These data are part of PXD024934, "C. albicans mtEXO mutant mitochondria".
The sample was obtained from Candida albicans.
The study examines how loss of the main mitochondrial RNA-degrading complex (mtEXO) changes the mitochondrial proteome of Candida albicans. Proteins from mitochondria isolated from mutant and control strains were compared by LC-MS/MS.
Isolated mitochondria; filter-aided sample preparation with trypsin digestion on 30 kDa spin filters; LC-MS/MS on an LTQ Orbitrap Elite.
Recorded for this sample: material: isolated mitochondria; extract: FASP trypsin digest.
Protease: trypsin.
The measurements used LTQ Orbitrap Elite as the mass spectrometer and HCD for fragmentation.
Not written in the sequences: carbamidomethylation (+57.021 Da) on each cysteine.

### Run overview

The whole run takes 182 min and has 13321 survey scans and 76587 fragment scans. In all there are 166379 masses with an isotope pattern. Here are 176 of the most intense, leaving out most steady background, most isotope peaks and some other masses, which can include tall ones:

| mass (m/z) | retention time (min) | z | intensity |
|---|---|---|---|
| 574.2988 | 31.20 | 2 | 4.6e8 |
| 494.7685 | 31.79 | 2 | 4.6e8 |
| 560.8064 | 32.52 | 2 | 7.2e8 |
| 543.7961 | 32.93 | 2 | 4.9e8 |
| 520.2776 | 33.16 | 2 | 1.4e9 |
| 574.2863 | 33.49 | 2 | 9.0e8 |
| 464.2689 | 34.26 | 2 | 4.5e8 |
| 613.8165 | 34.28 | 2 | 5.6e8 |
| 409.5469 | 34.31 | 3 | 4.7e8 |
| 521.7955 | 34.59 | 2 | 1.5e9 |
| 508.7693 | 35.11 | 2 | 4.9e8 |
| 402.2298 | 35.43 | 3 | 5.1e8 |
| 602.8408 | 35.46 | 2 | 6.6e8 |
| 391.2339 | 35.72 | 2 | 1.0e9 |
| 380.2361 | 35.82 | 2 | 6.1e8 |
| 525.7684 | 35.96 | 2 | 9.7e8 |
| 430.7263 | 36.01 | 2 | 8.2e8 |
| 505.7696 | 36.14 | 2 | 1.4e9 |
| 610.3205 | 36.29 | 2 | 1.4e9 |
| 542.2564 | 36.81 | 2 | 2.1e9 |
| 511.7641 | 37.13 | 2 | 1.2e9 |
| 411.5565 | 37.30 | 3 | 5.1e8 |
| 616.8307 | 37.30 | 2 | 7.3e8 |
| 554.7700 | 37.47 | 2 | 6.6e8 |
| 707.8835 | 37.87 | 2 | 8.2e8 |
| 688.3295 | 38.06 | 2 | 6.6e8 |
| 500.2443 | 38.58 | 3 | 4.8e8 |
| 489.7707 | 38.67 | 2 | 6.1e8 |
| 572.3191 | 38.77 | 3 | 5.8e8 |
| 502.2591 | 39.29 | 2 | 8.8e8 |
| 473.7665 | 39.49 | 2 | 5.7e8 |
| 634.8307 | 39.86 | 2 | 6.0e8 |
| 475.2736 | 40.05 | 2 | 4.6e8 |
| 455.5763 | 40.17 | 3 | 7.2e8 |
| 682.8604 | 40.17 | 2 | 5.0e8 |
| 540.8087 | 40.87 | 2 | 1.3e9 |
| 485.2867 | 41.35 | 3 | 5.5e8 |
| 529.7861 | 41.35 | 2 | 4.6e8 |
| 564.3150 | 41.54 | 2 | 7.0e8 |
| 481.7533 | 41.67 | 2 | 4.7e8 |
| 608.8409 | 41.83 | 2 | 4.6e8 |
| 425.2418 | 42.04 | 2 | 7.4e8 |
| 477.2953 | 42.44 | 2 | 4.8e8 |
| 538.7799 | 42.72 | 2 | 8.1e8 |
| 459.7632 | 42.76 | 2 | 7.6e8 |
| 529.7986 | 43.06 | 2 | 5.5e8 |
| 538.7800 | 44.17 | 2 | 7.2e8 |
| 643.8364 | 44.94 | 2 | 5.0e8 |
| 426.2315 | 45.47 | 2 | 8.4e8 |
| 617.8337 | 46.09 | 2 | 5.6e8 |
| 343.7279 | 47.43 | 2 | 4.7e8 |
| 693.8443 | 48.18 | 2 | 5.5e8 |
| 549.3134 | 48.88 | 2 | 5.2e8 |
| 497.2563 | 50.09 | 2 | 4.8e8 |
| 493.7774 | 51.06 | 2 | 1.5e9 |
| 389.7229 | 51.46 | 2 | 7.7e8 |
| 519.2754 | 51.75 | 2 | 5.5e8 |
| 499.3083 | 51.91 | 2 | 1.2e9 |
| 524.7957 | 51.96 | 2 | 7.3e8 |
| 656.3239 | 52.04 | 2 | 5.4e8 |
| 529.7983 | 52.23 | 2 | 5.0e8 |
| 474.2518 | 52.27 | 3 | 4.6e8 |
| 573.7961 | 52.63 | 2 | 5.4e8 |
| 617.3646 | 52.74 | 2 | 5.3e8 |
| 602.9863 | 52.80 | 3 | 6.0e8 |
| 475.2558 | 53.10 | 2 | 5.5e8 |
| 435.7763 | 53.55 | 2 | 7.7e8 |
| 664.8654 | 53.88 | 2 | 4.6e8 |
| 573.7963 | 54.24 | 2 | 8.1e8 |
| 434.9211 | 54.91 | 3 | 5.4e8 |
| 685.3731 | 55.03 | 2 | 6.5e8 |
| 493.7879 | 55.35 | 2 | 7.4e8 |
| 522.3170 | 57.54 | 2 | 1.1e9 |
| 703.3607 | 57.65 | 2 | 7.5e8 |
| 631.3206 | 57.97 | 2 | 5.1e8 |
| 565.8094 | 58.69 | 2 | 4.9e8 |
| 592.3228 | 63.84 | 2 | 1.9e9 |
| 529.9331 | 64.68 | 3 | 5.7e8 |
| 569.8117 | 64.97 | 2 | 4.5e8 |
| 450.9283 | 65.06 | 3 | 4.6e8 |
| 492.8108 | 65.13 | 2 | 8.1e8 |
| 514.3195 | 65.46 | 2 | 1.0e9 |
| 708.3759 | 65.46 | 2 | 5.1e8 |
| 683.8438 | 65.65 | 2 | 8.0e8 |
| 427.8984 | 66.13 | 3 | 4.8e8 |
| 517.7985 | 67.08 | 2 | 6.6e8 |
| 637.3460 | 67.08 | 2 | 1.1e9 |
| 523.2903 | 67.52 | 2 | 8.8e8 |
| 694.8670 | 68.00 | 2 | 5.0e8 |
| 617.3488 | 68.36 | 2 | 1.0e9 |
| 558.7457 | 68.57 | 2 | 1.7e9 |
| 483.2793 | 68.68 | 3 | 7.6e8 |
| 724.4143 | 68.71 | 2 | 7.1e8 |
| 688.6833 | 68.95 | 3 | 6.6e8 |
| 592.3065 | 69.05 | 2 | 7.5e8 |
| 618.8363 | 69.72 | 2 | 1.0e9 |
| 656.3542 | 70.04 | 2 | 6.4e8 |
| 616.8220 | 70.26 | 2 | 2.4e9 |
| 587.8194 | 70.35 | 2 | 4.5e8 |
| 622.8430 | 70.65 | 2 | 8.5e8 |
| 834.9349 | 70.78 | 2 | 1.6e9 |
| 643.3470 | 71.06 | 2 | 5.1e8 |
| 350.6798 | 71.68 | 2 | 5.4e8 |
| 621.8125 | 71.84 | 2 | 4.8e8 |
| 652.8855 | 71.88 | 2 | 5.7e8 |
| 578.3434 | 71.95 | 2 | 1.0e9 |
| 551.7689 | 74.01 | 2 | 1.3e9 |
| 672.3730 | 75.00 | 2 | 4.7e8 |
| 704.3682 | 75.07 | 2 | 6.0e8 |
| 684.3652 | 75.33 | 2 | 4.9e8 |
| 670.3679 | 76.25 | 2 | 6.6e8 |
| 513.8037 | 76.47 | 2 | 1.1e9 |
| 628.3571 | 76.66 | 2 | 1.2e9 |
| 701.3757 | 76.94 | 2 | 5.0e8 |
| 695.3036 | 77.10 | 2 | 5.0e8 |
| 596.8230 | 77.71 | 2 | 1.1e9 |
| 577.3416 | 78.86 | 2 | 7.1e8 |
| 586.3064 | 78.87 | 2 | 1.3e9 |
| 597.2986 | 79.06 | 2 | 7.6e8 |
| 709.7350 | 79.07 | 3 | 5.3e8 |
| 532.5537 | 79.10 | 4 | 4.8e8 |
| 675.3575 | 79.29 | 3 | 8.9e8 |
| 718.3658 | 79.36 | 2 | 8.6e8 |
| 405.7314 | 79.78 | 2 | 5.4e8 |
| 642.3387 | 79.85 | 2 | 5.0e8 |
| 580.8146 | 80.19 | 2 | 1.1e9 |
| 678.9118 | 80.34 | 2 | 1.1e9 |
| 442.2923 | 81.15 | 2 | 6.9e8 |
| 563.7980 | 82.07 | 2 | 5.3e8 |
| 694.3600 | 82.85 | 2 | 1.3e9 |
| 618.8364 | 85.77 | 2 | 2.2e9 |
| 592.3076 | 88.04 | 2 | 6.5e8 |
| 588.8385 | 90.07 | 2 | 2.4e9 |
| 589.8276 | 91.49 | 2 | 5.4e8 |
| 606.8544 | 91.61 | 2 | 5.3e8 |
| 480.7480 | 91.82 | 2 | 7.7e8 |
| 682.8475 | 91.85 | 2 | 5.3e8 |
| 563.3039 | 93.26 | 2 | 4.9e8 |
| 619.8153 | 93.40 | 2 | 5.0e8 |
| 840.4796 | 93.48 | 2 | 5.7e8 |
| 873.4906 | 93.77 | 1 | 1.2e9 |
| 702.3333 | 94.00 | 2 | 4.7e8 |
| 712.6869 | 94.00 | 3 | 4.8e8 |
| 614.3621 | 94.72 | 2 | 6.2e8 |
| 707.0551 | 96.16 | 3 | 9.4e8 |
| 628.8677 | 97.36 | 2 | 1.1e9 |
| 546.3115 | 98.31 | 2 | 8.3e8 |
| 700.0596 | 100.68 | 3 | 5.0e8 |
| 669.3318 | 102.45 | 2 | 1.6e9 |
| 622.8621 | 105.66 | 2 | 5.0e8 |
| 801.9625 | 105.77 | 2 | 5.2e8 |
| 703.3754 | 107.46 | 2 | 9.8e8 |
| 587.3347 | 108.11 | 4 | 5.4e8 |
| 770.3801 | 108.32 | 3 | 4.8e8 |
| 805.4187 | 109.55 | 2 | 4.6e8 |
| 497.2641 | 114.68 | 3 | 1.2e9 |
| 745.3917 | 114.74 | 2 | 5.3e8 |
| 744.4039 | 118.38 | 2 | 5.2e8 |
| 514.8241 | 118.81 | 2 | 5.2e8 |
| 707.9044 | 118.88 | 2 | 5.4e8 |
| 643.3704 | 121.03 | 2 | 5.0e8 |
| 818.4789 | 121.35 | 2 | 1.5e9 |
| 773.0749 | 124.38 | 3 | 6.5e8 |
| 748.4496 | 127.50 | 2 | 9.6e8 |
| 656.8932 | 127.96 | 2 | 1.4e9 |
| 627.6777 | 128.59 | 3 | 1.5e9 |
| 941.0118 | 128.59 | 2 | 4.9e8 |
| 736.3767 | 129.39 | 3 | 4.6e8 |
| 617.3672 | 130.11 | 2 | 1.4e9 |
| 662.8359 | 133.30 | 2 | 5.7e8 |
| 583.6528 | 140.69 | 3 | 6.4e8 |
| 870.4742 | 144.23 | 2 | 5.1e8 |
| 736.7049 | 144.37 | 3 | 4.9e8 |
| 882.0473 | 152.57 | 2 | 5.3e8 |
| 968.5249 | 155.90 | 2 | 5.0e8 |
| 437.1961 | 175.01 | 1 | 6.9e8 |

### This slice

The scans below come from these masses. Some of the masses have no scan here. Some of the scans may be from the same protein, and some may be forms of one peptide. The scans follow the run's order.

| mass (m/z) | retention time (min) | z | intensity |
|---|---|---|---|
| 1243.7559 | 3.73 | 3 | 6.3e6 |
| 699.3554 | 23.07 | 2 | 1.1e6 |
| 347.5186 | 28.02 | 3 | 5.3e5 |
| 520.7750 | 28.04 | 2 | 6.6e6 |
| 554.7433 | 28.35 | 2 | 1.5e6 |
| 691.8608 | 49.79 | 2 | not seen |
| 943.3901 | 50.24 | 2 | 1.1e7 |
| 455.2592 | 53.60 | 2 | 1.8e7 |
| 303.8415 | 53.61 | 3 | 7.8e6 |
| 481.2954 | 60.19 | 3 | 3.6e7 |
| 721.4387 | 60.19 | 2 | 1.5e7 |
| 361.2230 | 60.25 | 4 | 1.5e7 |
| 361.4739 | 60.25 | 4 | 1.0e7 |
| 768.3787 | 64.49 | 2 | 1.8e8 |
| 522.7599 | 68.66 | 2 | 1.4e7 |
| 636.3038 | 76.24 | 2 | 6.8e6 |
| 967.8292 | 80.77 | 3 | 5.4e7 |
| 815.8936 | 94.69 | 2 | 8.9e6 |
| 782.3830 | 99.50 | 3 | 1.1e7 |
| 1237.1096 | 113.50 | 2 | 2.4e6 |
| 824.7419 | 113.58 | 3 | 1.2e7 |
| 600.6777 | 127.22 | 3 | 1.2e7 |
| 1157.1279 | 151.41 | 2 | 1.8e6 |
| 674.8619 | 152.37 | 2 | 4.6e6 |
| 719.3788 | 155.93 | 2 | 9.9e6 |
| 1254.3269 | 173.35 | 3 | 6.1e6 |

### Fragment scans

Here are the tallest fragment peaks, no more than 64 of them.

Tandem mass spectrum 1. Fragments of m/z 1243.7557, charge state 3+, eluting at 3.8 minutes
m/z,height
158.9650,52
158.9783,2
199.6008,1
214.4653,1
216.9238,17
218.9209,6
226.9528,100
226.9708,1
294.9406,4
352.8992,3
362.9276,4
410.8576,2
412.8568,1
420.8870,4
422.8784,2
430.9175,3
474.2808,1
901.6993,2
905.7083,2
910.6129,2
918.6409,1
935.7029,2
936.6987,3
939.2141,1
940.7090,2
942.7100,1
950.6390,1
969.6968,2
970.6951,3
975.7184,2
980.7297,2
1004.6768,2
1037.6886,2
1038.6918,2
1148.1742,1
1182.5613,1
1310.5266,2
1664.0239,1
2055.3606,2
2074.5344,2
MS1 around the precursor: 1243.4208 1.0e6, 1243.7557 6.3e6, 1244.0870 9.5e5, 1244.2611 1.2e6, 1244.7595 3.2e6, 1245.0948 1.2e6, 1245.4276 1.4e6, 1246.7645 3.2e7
Ions assigned: none made
Leading candidate: none found

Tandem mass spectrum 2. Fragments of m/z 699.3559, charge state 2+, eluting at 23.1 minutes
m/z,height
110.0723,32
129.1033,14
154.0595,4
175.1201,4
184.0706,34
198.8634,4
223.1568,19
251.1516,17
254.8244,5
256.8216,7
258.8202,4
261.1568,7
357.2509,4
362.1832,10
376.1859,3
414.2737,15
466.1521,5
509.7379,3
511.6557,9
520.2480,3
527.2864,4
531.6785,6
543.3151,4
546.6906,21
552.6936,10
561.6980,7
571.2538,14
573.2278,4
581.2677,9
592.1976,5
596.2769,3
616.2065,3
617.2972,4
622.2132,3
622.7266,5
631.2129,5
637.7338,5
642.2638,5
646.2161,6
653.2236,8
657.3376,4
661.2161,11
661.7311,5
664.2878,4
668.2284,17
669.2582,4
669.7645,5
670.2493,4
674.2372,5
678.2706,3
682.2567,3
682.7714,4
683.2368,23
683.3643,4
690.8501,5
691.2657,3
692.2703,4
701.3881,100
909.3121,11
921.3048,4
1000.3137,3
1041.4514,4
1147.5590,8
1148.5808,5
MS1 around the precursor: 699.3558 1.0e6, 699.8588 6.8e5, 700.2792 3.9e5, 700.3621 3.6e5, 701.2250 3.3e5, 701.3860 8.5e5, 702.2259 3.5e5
Ions assigned: 261.1568 [y(2) +NK], 376.1859 [y(3) +D], 1147.5590 [y(10)], 251.1516 [b(2) +HL], 129.1033 [y(1)-H2O], 362.1832 [b(3)-H2O], 520.2480 [b(5)-H2O], 617.2972 [b(11)-H2O(2+)], 223.1568 [a(2)], 690.8501 [prec-NH3(2+)], 110.0723 [H immonium]
Leading candidate: HLESALNEKDNK
Posterior probability: 90%
Source protein: ATP-dependent RNA helicase DBP2 (DBP2, Q59LU0)

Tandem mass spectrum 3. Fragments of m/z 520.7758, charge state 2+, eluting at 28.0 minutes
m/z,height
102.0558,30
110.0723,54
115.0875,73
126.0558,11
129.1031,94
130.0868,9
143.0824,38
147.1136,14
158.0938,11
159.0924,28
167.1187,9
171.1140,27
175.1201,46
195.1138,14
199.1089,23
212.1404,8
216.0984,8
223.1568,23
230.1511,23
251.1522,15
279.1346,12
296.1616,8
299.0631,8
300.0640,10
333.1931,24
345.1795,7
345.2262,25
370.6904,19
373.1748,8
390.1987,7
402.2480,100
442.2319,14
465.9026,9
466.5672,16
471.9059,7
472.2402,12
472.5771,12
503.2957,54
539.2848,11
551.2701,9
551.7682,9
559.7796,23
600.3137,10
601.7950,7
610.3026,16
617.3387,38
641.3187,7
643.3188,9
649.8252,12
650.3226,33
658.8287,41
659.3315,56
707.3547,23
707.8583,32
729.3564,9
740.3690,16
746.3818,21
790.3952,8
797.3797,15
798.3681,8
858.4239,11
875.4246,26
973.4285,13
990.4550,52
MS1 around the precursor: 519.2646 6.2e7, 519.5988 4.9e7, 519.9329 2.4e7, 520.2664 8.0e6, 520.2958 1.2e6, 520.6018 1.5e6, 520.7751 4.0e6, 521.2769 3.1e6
Ions assigned: 147.1136 [y(1) +K], 390.1987 [y(3) +NE], 790.3952 [y(7)], 251.1522 [b(2) +HL], 129.1031 [y(1)-H2O], 130.0868 [y(1)-NH3], 373.1748 [y(3)-NH3], 223.1568 [a(2)], 102.0558 [E immonium], 110.0723 [H immonium]
Leading candidate: HLESALNEK
Posterior probability: 90%
Source protein: ATP-dependent RNA helicase DBP2 (DBP2, Q59LU0)
Further peaks fit a co-eluting peptide: AAPPTKDEENTGGIR, 3+, precursor 519.26. Ions: 143.0824 [b(2)], 175.1201 [y(1)], 345.2262 [y(3)], 402.2480 [y(4)], 503.2957 [y(5)], 617.3387 [y(6)], 746.3818 [y(7)], 875.4246 [y(8)], 990.4550 [y(9)]

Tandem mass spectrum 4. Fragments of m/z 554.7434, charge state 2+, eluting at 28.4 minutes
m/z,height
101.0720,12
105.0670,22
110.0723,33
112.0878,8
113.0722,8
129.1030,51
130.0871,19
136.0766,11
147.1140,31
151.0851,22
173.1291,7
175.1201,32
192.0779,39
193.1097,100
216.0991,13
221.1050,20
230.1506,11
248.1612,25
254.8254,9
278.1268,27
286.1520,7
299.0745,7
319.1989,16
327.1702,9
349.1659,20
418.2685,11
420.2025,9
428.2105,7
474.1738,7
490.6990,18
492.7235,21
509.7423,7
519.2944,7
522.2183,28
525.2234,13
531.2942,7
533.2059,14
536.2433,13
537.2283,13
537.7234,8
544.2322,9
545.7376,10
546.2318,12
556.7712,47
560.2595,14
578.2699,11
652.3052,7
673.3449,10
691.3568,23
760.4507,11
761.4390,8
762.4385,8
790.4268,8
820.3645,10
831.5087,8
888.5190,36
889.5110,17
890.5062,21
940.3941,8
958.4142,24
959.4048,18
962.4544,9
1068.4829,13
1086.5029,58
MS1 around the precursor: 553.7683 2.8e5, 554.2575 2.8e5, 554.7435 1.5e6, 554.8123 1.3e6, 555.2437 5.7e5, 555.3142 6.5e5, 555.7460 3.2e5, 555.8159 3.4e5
Ions assigned: none made
Leading candidate: not identified

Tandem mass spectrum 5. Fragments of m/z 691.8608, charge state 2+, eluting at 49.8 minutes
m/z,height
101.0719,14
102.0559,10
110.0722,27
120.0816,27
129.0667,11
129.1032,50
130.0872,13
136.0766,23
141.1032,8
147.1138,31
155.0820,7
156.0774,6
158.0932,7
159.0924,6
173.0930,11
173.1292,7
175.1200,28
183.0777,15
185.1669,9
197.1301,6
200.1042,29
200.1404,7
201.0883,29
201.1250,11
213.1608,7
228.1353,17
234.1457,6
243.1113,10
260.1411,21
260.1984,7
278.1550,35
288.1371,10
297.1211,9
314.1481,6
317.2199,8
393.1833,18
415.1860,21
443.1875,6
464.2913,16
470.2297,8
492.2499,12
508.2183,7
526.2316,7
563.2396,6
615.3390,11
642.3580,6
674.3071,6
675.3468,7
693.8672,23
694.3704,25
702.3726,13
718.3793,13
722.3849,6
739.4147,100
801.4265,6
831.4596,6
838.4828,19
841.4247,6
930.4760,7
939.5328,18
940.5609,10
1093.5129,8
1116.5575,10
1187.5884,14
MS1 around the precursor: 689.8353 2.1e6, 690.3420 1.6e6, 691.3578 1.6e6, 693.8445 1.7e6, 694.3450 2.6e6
Ions assigned: 175.1200 [y(1) +R], 642.3580 [y(5)], 739.4147 [y(6) +P], 838.4828 [y(7) +V], 939.5328 [y(8) +T], 201.0883 [b(2) +EA], 443.1875 [b(4) +NQ], 158.0932 [y(1)-NH3], 722.3849 [y(6)-NH3], 183.0777 [b(2)-H2O], 297.1211 [b(3)-H2O], 526.2316 [b(5)-H2O], 102.0559 [a(1)], 173.0930 [a(2)], 314.1481 [internal-ANQ], 101.0719 [Q immonium]
Leading candidate: EANQTVPPELQR isolated at M+1
Posterior probability: 99%
Source protein: ATP-dependent RNA helicase DBP2 (DBP2, Q59LU0)

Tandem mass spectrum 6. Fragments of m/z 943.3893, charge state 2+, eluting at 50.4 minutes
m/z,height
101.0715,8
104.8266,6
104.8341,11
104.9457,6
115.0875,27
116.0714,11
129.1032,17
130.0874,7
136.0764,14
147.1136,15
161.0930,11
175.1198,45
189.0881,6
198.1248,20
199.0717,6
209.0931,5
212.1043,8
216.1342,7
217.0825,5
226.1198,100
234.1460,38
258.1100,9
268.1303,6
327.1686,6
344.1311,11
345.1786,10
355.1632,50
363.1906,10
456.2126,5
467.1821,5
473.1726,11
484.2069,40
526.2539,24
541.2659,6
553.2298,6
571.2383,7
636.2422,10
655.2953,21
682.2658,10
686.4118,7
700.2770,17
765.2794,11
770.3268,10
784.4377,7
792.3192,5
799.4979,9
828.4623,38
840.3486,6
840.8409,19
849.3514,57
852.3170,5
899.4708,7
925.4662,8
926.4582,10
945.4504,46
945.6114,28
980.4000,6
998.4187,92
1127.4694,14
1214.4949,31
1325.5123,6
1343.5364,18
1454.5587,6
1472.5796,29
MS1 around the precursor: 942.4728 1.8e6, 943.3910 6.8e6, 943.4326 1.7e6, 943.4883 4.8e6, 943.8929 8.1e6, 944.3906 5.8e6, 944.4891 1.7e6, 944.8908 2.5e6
Ions assigned: 147.1136 [y(1) +K], 234.1460 [y(2) +S], 363.1906 [y(3) +E], 526.2539 [y(4) +Y], 655.2953 [y(5) +E], 770.3268 [y(6) +D], 998.4187 [y(8) +PM], 1127.4694 [y(9) +E], 1214.4949 [y(10) +S], 1343.5364 [y(11) +E], 1472.5796 [y(12) +E], 849.3514 [y(14)(2+) +PQ], 189.0881 [b(2) +ST], 129.1032 [y(1)-H2O], 130.0874 [y(1)-NH3], 216.1342 [y(2)-H2O], 345.1786 [y(3)-H2O], 980.4000 [y(8)-H2O], 1454.5587 [y(12)-H2O], 840.3486 [y(14)-H2O(2+)], 840.8409 [y(14)-NH3(2+)], 268.1303 [b(3)-H2O], 161.0930 [a(2)], 198.1248 [internal-PQ-CO], 199.0717 [internal-ES-H2O], 217.0825 [internal-ES], 226.1198 [internal-PQ], 258.1100 [internal-QE], 327.1686 [internal-TPQ], 344.1311 [internal-PMD], 355.1632 [internal-PQE], 456.2126 [internal-TPQE], 473.1726 [internal-EPMD], 484.2069 [internal-PQEE], 571.2383 [internal-PQEES], 765.2794 [internal-PMDEYE], 101.0715 [Q immonium], 136.0764 [Y immonium]
Leading candidate: STPQEESEPMDEYESK
Posterior probability: 99%
Source protein: Bola-like protein (CAALFM_C701440WA, Q5AGV3)

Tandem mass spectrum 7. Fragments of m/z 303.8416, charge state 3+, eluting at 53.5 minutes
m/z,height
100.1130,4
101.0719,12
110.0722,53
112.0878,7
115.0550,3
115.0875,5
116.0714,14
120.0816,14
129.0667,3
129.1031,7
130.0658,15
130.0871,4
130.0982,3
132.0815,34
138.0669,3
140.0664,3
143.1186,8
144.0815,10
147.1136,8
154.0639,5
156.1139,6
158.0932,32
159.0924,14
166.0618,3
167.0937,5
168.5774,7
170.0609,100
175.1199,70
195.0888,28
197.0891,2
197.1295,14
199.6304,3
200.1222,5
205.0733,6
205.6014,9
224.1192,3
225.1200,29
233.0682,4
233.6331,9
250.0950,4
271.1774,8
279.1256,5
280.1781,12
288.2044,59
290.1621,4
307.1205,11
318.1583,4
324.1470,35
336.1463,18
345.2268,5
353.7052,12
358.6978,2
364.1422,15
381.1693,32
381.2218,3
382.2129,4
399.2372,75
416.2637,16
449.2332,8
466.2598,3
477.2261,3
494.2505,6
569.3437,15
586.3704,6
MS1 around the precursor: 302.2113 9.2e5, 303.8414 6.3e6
Ions assigned: 175.1199 [y(1) +R], 288.2044 [y(2) +L], 416.2637 [y(3) +Q], 586.3704 [y(5) +GL], 324.1470 [b(2) +WH], 381.1693 [b(3) +G], 494.2505 [b(4) +L], 158.0932 [y(1)-NH3], 271.1774 [y(2)-NH3], 399.2372 [y(3)-NH3], 200.1222 [y(3)-NH3(2+)], 569.3437 [y(5)-NH3], 353.7052 [y(6)-NH3(2+)], 466.2598 [a(4)], 167.0937 [internal-HG-CO], 195.0888 [internal-HG], 101.0719 [Q immonium], 110.0722 [H immonium], 112.0878 [R-NH3 immonium], 159.0924 [W immonium]
Leading candidate: WHGLQLR
Posterior probability: 99%
Source protein: Bola-like protein (CAALFM_C701440WA, Q5AGV3)

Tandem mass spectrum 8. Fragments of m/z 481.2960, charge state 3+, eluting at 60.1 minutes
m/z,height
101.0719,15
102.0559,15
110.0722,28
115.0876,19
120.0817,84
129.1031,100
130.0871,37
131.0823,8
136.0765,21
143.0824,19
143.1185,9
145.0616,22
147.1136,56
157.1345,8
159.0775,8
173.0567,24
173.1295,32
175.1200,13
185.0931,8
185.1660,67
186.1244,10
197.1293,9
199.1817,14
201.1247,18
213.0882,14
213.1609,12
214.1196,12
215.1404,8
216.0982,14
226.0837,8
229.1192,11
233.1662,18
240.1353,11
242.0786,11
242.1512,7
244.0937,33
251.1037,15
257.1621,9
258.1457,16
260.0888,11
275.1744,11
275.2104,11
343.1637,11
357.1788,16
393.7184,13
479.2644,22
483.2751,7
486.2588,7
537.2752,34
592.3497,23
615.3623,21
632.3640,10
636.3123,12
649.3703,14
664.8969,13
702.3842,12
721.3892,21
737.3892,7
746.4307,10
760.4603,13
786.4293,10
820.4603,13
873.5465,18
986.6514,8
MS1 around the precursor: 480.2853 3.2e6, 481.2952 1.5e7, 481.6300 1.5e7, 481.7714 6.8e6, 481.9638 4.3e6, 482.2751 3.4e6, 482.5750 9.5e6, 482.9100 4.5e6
Ions assigned: 147.1136 [y(1) +K], 275.2104 [y(2) +K], 632.3640 [y(5) +DEI], 760.4603 [y(6) +K], 873.5465 [y(7) +L], 615.3623 [y(10)(2+) +NEI], 664.8969 [y(11)(2+) +V], 213.1609 [b(2) +LV], 129.1031 [y(1)-H2O], 130.0871 [y(1)-NH3], 185.1660 [a(2)], 343.1637 [internal-VNE], 357.1788 [internal-NEI], 486.2588 [internal-LKDE], 102.0559 [E immonium]
Leading candidate: LVNEILKDEIKK
Posterior probability: 99%
Source protein: Bola-like protein (CAALFM_C701440WA, Q5AGV3)

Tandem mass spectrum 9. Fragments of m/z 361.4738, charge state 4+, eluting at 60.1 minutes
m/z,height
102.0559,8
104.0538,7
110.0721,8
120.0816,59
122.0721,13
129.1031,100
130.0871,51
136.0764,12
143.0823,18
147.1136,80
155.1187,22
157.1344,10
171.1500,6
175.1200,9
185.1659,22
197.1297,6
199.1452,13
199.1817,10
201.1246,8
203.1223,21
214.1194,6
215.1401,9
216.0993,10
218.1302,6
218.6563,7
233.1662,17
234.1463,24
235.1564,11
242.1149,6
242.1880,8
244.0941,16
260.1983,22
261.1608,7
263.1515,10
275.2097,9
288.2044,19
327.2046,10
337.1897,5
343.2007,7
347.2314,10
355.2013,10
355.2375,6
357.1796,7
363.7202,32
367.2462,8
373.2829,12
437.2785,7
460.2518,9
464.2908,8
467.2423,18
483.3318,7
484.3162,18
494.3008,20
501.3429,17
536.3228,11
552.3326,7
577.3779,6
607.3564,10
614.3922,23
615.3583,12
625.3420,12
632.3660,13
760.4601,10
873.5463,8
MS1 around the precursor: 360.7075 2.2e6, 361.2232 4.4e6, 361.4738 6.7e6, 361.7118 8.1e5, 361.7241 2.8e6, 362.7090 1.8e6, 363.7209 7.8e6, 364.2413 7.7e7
Ions assigned: 147.1136 [y(1) +K], 275.2097 [y(2) +K], 632.3660 [y(5) +DEI], 760.4601 [y(6) +K], 873.5463 [y(7) +L], 437.2785 [y(7)(2+)], 615.3583 [y(10)(2+) +NEI], 327.2046 [b(3) +LVN], 129.1031 [y(1)-H2O], 130.0871 [y(1)-NH3], 185.1659 [a(2)], 357.1796 [internal-NEI], 484.3162 [internal-EILK], 102.0559 [E immonium]
Leading candidate: LVNEILKDEIKK isolated at M+1
Posterior probability: 99%
Source protein: Bola-like protein (CAALFM_C701440WA, Q5AGV3)

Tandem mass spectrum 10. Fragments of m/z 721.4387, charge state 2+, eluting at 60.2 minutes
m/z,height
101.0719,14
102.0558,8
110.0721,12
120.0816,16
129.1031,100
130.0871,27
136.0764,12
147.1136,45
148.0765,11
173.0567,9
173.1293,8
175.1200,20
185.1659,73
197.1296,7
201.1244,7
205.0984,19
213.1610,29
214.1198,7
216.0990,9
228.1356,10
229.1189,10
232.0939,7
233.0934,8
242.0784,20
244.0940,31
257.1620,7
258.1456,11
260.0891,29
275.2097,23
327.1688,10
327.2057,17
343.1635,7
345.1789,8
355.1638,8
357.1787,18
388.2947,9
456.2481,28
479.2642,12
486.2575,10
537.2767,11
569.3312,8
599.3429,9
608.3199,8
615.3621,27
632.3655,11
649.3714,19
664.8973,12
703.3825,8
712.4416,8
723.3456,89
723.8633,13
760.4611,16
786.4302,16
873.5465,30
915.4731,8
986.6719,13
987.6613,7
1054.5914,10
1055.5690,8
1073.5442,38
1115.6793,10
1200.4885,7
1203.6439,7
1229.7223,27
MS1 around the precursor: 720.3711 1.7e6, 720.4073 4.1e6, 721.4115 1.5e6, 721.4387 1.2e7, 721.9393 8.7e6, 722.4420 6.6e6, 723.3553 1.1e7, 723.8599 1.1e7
The same neutral mass as scan 8, at another charge and at about the same time. Recurring here: scan 8's b(2), y(1), y(2), y(5), y(6), y(7), y(10)(2+) and y(11)(2+).
Ions assigned: 147.1136 [y(1) +K], 275.2097 [y(2) +K], 388.2947 [y(3) +I], 632.3655 [y(5) +DE], 760.4611 [y(6) +K], 873.5465 [y(7) +L], 1115.6793 [y(9) +EI], 1229.7223 [y(10) +N], 615.3621 [y(10)(2+)], 664.8973 [y(11)(2+) +V], 213.1610 [b(2) +LV], 327.2057 [b(3) +N], 456.2481 [b(4) +E], 569.3312 [b(5) +I], 1054.5914 [b(9)], 129.1031 [y(1)-H2O], 130.0871 [y(1)-NH3], 185.1659 [a(2)], 343.1635 [internal-VNE], 357.1787 [internal-NEI], 486.2575 [internal-LKDE], 102.0558 [E immonium]
Leading candidate: LVNEILKDEIKK
Posterior probability: 99%
Source protein: Bola-like protein (CAALFM_C701440WA, Q5AGV3)

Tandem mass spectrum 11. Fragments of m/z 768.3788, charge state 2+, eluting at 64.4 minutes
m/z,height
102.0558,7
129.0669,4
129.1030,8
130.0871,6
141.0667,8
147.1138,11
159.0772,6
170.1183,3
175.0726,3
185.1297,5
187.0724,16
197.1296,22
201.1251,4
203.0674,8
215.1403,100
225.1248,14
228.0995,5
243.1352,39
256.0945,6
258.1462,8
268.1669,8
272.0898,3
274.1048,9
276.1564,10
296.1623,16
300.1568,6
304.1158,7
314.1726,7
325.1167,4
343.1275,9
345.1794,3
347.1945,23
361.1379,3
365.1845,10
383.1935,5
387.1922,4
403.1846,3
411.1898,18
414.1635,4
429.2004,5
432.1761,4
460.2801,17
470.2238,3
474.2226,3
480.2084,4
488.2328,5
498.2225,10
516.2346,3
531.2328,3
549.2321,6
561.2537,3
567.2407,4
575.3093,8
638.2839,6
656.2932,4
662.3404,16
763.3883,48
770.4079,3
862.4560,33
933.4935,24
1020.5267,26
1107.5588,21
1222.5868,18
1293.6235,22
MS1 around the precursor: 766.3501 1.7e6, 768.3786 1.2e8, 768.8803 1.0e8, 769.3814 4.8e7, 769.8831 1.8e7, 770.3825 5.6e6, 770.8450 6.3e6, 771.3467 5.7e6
Ions assigned: none made
Leading candidate: no peptide assigned

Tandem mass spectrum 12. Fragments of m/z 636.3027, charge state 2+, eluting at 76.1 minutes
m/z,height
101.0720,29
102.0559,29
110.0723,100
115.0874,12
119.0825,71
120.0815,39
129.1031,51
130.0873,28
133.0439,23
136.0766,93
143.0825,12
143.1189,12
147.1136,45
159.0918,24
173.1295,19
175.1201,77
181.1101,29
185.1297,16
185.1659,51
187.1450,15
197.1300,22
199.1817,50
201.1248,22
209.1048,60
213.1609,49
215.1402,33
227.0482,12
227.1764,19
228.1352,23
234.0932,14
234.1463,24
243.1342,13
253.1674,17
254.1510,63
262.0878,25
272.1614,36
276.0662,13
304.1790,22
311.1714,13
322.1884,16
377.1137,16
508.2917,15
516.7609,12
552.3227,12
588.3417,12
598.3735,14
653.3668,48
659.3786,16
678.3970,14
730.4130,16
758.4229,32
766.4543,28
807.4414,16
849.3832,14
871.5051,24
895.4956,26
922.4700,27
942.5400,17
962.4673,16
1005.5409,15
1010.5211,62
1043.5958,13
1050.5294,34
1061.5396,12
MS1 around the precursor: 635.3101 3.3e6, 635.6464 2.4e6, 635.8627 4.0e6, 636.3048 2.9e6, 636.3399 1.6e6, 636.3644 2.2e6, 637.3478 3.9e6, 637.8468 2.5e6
Ions assigned: 175.1201 [y(1) +R], 552.3227 [y(4) +TYL], 653.3668 [y(5) +T], 766.4543 [y(6) +I], 895.4956 [y(7) +E], 1010.5211 [y(8) +D], 262.0878 [b(2) +TC], 377.1137 [b(3) +D], 234.0932 [a(2)], 102.0559 [E immonium], 133.0439 [C(cam) immonium], 136.0766 [Y immonium]
Leading candidate: TCDEITTYLR
Posterior probability: 99%
Source protein: ATP-dependent RNA helicase DBP2 (DBP2, Q59LU0)
Further peaks fit a co-eluting peptide: LNTAIEQVVAGR, 2+, precursor 635.86. Ions: 228.1352 [b(2)], 758.4229 [y(7)], 871.5051 [y(8)], 942.5400 [y(9)], 1043.5958 [y(10)]

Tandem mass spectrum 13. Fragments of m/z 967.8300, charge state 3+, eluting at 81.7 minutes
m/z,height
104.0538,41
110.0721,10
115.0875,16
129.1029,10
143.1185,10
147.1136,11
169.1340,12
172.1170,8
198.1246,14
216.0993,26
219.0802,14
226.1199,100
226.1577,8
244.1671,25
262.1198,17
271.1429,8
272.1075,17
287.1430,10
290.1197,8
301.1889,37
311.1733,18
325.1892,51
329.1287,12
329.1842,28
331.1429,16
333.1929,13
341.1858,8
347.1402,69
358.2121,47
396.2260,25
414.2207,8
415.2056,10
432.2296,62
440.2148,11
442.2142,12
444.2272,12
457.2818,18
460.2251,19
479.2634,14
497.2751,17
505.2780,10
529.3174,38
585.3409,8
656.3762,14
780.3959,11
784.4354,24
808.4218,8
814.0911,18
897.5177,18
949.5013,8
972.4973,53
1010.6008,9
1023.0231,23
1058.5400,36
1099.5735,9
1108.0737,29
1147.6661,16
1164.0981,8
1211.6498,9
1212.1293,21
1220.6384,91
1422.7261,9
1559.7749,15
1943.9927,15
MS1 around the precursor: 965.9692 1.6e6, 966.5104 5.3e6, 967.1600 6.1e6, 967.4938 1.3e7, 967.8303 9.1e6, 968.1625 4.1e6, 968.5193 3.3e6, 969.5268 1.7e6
Ions assigned: none made
Leading candidate: unassigned

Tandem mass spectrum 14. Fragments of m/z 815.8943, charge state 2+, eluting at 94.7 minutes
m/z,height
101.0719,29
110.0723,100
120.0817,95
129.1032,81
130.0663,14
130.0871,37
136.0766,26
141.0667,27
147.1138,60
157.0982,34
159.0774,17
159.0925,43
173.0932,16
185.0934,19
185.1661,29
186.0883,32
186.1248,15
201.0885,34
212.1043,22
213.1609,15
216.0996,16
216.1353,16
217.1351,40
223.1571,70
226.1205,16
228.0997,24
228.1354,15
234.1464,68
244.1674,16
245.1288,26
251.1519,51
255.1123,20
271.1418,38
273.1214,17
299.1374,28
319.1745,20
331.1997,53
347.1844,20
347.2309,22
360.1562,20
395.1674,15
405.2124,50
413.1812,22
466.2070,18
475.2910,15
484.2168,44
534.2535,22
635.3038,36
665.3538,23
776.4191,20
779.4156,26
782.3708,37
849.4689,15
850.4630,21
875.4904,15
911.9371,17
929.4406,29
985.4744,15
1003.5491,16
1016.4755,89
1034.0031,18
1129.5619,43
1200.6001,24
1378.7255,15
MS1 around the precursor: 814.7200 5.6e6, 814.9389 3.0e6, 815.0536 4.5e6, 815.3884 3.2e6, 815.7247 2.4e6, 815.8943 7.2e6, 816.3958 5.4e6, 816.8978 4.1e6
Ions assigned: 147.1138 [y(1) +K], 234.1464 [y(2) +S], 405.2124 [y(4) +GN], 534.2535 [y(5) +E], 635.3038 [y(6) +T], 782.3708 [y(7) +F], 929.4406 [y(8) +F], 1016.4755 [y(9) +S], 1129.5619 [y(10) +I], 1200.6001 [y(11) +A], 186.0883 [b(3) +GGA], 273.1214 [b(4) +S], 129.1032 [y(1)-H2O], 130.0871 [y(1)-NH3], 216.1353 [y(2)-H2O], 255.1123 [b(4)-H2O], 413.1812 [b(6)-H2O], 484.2168 [b(7)-H2O], 216.0996 [internal-GAS], 120.0817 [F immonium]
Leading candidate: GGASGTAISFFTEGNSK
Posterior probability: 99%
Source protein: ATP-dependent RNA helicase DBP2 (DBP2, Q59LU0)

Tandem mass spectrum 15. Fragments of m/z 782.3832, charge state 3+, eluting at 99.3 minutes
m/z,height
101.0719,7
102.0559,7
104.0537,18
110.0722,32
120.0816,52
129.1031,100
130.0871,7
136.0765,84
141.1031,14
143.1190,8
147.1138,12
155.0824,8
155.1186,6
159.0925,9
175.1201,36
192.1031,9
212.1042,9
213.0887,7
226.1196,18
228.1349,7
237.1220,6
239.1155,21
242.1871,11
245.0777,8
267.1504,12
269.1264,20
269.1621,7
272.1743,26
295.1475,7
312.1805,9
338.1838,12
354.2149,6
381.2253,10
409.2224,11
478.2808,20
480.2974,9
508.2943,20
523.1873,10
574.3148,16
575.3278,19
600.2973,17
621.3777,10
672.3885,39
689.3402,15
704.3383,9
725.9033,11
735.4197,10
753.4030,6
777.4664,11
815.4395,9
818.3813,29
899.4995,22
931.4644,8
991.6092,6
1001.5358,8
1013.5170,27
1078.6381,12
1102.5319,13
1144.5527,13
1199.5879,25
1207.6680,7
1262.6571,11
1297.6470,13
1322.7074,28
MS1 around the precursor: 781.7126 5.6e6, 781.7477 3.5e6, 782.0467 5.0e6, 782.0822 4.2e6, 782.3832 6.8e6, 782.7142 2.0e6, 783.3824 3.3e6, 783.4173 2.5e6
Ions assigned: 175.1201 [y(1) +R], 312.1805 [y(2) +H], 574.3148 [y(4) +YV], 689.3402 [y(5) +D], 818.3813 [y(6) +E], 931.4644 [y(7) +I], 1102.5319 [y(9) +GN], 1199.5879 [y(10) +P], 600.2973 [y(10)(2+)], 409.2224 [b(4)], 508.2943 [b(5) +V], 621.3777 [b(6) +I], 735.4197 [b(7) +N], 1013.5170 [b(9) +YD], 1144.5527 [b(10) +M], 143.1190 [a(2)], 381.2253 [a(4)], 480.2974 [a(5)], 269.1264 [internal-PGN], 338.1838 [internal-THV], 102.0559 [E immonium], 104.0537 [M immonium], 110.0722 [H immonium], 136.0765 [Y immonium]
Leading candidate: GITHVINYDMPGNIEDYVHR isolated at M+2
Posterior probability: 99%
Source protein: ATP-dependent RNA helicase DBP2 (DBP2, Q59LU0)

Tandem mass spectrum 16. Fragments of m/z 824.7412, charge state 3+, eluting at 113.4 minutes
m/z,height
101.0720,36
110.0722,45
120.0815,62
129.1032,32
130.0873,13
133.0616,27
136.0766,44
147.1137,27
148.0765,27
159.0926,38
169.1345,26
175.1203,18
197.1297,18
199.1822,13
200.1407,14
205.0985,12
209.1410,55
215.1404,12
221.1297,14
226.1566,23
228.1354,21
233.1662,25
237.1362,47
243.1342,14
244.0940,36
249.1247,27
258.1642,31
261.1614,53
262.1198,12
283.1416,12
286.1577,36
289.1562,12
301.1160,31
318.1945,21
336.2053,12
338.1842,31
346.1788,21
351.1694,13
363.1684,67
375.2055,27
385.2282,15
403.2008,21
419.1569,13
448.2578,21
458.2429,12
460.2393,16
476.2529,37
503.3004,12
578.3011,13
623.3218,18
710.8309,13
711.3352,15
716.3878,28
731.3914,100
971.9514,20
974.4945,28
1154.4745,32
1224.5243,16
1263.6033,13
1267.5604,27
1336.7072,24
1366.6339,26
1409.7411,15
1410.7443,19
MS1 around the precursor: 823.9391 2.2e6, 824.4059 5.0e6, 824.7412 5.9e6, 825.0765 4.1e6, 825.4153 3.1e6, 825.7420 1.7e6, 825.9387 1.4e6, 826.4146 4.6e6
Ions assigned: 175.1203 [y(1) +R], 503.3004 [y(5)], 731.3914 [y(7) +PM], 974.4945 [y(9) +GW], 244.0940 [b(2) +DQ], 301.1160 [b(3) +G], 101.0720 [Q immonium], 120.0815 [F immonium], 159.0926 [W immonium]
Leading candidate: DQGFPKPTPIQCQGWPMALSGR isolated at M+1
Posterior probability: 75%
Source protein: ATP-dependent RNA helicase DBP2 (DBP2, Q59LU0), if the peptide is right

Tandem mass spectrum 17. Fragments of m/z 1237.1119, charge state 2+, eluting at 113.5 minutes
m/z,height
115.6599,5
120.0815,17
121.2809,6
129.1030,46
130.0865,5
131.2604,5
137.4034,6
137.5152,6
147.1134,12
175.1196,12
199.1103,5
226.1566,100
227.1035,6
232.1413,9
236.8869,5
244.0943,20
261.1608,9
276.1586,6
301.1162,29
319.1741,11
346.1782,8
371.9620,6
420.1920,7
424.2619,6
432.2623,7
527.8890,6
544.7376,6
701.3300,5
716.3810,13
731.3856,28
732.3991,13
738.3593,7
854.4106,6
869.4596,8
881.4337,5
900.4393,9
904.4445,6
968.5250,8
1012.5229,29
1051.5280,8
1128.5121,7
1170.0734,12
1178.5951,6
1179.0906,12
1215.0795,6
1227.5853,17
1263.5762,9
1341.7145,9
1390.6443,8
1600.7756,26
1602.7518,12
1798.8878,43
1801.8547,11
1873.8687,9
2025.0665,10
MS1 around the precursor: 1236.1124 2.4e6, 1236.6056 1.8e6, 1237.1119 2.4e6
Ions assigned: 175.1196 [y(1) +R], 232.1413 [y(2) +G], 319.1741 [y(3) +S], 432.2623 [y(4) +L], 731.3856 [y(7) +PMA], 1390.6443 [y(12)], 1600.7756 [y(14) +PI], 1798.8878 [y(16) +PT], 1012.5229 [y(18)(2+) +PK], 1178.5951 [y(21)(2+) +QGF], 244.0943 [b(2) +DQ], 301.1162 [b(3) +G], 900.4393 [y(8)-NH3], 1170.0734 [y(21)-NH3(2+)], 854.4106 [b(8)-NH3], 1227.5853 [prec-NH3(2+)], 199.1103 [internal-PT], 226.1566 [internal-PK], 120.0815 [F immonium], 1179.0906 [y(21)(2+) 13C]
Leading candidate: DQGFPKPTPIQCQGWPMALSGR isolated at M+2
Posterior probability: 99%
Source protein: ATP-dependent RNA helicase DBP2 (DBP2, Q59LU0)

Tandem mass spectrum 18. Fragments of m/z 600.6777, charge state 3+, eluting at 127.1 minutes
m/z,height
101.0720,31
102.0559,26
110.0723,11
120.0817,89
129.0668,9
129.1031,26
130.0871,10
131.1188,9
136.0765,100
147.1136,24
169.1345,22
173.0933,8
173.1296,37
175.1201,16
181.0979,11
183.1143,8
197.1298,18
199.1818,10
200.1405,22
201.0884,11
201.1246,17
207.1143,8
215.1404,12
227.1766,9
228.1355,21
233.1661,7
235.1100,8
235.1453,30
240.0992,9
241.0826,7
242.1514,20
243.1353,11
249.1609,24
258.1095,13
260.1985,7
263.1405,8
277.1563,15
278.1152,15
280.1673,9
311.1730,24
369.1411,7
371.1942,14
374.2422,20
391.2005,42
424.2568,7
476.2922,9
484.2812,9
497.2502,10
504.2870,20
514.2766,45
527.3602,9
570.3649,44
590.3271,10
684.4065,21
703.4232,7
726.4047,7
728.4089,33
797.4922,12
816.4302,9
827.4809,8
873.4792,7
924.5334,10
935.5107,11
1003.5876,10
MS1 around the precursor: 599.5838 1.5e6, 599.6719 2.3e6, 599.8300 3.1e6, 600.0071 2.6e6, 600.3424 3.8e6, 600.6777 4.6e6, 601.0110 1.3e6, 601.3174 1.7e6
Ions assigned: 147.1136 [y(1) +K], 260.1985 [y(2) +L], 374.2422 [y(3) +N], 570.3649 [y(5) +PV], 684.4065 [y(6) +N], 797.4922 [y(7) +L], 277.1563 [b(2) +IY], 391.2005 [b(3) +N], 504.2870 [b(4) +I], 129.1031 [y(1)-H2O], 130.0871 [y(1)-NH3], 728.4089 [b(6)-NH3], 249.1609 [a(2)], 476.2922 [a(4)], 311.1730 [internal-NPV], 371.1942 [internal-QEL], 424.2568 [internal-LNPV], 101.0720 [Q immonium], 102.0559 [E immonium], 136.0765 [Y immonium]
Leading candidate: IYNILQQELNPVNLK isolated at M+1
Posterior probability: 99%
Source protein: Bola-like protein (CAALFM_C701440WA, Q5AGV3)

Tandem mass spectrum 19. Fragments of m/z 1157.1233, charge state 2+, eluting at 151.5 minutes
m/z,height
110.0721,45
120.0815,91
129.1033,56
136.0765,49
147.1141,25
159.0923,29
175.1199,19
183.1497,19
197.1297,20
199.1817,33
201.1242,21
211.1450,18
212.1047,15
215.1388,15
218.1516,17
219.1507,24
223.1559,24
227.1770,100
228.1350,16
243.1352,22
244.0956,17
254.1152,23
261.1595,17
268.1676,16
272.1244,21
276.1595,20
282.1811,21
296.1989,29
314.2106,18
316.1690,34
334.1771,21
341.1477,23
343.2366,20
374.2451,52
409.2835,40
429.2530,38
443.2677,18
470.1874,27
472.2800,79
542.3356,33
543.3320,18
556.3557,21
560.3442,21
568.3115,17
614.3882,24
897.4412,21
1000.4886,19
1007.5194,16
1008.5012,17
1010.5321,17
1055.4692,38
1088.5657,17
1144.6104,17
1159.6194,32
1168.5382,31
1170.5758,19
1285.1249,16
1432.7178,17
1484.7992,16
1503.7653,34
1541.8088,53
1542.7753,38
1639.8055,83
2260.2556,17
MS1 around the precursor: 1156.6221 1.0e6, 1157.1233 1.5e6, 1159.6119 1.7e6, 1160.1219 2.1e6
Ions assigned: 147.1141 [y(1) +K], 276.1595 [y(2) +E], 472.2800 [y(4) +PV], 1542.7753 [y(13)], 1639.8055 [y(14) +P], 227.1770 [b(2) +IL], 374.2451 [b(3) +F], 560.3442 [b(5) +VS], 129.1033 [y(1)-H2O], 542.3356 [b(5)-H2O], 199.1817 [a(2)], 316.1690 [internal-FVS-H2O], 334.1771 [internal-FVS], 341.1477 [internal-PNE], 120.0815 [F immonium]
Leading candidate: ILFVSIPNEEVEDELLPVEK isolated at M+1
Posterior probability: 90%
Source protein: USP domain-containing protein (CAALFM_C112740WA, A0A1D8PFI5)

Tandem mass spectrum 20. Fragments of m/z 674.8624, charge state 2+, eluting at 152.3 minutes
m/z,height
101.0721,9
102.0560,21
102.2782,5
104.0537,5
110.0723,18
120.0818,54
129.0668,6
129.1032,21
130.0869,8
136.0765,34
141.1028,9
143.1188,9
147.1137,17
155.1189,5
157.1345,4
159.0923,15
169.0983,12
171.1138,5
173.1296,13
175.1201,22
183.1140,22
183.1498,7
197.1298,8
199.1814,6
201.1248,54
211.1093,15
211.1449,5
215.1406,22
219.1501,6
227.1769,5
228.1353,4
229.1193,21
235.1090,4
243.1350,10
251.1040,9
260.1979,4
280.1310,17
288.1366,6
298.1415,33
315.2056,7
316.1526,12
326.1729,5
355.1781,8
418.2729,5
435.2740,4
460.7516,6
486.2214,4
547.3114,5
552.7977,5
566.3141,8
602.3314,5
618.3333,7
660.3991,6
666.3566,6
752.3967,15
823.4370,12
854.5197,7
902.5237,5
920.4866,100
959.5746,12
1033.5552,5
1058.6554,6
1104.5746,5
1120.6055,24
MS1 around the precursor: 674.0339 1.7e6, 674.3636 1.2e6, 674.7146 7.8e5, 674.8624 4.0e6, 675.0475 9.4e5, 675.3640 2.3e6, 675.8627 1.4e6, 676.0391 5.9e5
Ions assigned: 175.1201 [y(1) +R], 435.2740 [y(3) +FL], 566.3141 [y(4) +M], 752.3967 [y(5) +W], 823.4370 [y(6) +A], 920.4866 [y(7) +P], 460.7516 [y(7)(2+)], 1120.6055 [y(9) +SL], 229.1193 [b(2) +EV], 316.1526 [b(3) +S], 211.1093 [b(2)-H2O], 298.1415 [b(3)-H2O], 102.0560 [a(1)], 201.1248 [a(2)], 141.1028 [internal-PA-CO], 169.0983 [internal-PA], 183.1498 [internal-LP-CO], 211.1449 [internal-LP], 355.1781 [internal-PAW], 486.2214 [internal-PAWM], 104.0537 [M immonium], 120.0818 [F immonium], 159.0923 [W immonium]
Leading candidate: EVSLPAWMFLR
Posterior probability: 99%
Source protein: USP domain-containing protein (CAALFM_C112740WA, A0A1D8PFI5)

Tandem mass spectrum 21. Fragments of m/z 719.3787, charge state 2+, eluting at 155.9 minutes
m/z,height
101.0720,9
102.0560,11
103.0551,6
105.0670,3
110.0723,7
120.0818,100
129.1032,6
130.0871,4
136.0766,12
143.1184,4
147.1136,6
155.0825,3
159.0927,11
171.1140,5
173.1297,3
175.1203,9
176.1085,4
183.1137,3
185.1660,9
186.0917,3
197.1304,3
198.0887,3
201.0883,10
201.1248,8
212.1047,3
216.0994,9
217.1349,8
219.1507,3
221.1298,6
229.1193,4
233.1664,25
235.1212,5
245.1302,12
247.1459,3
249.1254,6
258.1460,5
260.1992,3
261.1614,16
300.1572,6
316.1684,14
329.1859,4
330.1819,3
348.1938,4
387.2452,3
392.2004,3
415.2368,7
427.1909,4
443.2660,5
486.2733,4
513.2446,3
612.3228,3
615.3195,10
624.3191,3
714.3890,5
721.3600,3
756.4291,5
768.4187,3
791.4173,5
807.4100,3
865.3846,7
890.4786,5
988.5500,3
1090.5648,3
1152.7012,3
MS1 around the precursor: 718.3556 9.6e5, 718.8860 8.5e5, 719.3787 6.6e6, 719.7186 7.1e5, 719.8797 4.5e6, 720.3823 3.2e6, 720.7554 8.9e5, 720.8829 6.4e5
Ions assigned: none made
Leading candidate: not identified

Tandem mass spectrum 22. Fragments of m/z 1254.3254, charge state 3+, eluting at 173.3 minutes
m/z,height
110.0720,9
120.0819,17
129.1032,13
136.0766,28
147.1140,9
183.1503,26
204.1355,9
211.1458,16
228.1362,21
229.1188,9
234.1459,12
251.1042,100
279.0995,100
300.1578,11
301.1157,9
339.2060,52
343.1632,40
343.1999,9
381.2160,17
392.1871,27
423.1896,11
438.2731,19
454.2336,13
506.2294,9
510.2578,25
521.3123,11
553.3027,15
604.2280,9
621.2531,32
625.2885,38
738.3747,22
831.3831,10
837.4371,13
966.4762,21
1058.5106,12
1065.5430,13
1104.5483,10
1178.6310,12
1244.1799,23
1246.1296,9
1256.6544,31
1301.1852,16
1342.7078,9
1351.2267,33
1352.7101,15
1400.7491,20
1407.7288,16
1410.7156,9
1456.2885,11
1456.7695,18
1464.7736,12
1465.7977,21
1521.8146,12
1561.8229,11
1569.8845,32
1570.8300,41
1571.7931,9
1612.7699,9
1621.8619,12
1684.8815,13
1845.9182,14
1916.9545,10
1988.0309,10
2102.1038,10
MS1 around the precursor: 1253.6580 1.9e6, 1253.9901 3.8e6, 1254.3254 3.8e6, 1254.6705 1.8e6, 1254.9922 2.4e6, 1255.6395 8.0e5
Ions assigned: 147.1140 [y(1) +K], 234.1459 [y(2) +S], 381.2160 [y(3) +F], 510.2578 [y(4) +E], 625.2885 [y(5) +D], 738.3747 [y(6) +I], 837.4371 [y(7) +V], 966.4762 [y(8) +E], 1065.5430 [y(9) +V], 1178.6310 [y(10) +L], 1407.7288 [y(12) +TQ], 1621.8619 [y(14) +TI], 1988.0309 [y(18)], 1351.2267 [y(25)(2+)], 1400.7491 [y(26)(2+) +V], 1464.7736 [y(27)(2+) +Q], 279.0995 [b(2) +DY], 392.1871 [b(3) +L], 506.2294 [b(4) +N], 621.2531 [b(5) +D], 831.3831 [b(7) +PI], 1058.5106 [b(9) +QV], 129.1032 [y(1)-H2O], 1342.7078 [y(25)-NH3(2+)], 1456.2885 [y(27)-NH3(2+)], 604.2280 [b(5)-NH3], 251.1042 [a(2)], 183.1503 [internal-PI-CO], 211.1458 [internal-PI], 228.1362 [internal-LN], 229.1188 [internal-VE], 339.2060 [internal-PIQ], 343.1632 [internal-LND], 343.1999 [internal-ITQ], 438.2731 [internal-PIQV], 454.2336 [internal-DPIQ], 110.0720 [H immonium], 120.0819 [F immonium], 136.0766 [Y immonium]
Leading candidate: DYLNDPIQVTIGSLELAASHTITQLVEVIDEFSK isolated at M+2
Posterior probability: 98%
Source protein: ATP-dependent RNA helicase DBP2 (DBP2, Q59LU0)

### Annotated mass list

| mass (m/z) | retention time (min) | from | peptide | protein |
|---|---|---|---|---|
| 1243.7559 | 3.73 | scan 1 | not assigned | - |
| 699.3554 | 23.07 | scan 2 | HLESALNEKDNK | DBP2 |
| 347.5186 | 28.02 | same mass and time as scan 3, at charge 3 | HLESALNEK | DBP2 |
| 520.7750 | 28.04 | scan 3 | HLESALNEK | DBP2 |
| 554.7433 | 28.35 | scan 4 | not assigned | - |
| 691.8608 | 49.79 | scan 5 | EANQTVPPELQR isolated at M+1 | DBP2 |
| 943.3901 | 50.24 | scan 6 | STPQEESEPMDEYESK | Bola-like protein (Q5AGV3) |
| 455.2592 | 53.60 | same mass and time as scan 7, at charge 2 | WHGLQLR | Bola-like protein (Q5AGV3) |
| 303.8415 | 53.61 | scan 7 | WHGLQLR | Bola-like protein (Q5AGV3) |
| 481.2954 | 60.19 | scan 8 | LVNEILKDEIKK | Bola-like protein (Q5AGV3) |
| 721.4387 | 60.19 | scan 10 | LVNEILKDEIKK | Bola-like protein (Q5AGV3) |
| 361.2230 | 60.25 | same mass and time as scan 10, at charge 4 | LVNEILKDEIKK | Bola-like protein (Q5AGV3) |
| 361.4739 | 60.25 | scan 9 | LVNEILKDEIKK isolated at M+1 | Bola-like protein (Q5AGV3) |
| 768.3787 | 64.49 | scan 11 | not assigned | - |
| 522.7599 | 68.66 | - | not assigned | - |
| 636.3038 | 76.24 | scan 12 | TCDEITTYLR | DBP2 |
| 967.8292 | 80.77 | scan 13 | not assigned | - |
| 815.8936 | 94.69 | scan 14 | GGASGTAISFFTEGNSK | DBP2 |
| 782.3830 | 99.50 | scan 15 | GITHVINYDMPGNIEDYVHR isolated at M+2 | DBP2 |
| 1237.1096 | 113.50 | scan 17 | DQGFPKPTPIQCQGWPMALSGR isolated at M+2 | DBP2 |
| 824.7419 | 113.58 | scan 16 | DQGFPKPTPIQCQGWPMALSGR isolated at M+1 (uncertain) | DBP2, if the peptide is right |
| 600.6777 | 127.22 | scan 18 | IYNILQQELNPVNLK isolated at M+1 | Bola-like protein (Q5AGV3) |
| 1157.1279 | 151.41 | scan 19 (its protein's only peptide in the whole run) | ILFVSIPNEEVEDELLPVEK isolated at M+1 | USP domain-containing protein (A0A1D8PFI5) (rests on one peptide) |
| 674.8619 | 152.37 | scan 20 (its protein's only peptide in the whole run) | EVSLPAWMFLR | USP domain-containing protein (A0A1D8PFI5) (rests on one peptide) |
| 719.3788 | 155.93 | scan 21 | not assigned | - |
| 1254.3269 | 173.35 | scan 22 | DYLNDPIQVTIGSLELAASHTITQLVEVIDEFSK isolated at M+2 | DBP2 |

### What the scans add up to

- Scans 2, 3, 5, 12, 14, 15, 17 and 22: 8 peptides of ATP-dependent RNA helicase DBP2 (DBP2, Q59LU0). These scans cover residues 144-165, 325-358, 365-376, 386-395, 442-461, 468-484 and 495-506 of its 562 residues. Scan 16 may belong here too.
- Scans 6, 7, 8, 9, 10 and 18: 4 peptides of Bola-like protein (CAALFM_C701440WA, Q5AGV3). These scans cover residues 38-68 and 100-118 of its 122 residues.
- Scans 19 and 20: 2 peptides of USP domain-containing protein (CAALFM_C112740WA, A0A1D8PFI5). These scans cover residues 265-284 and 472-482 of its 940 residues.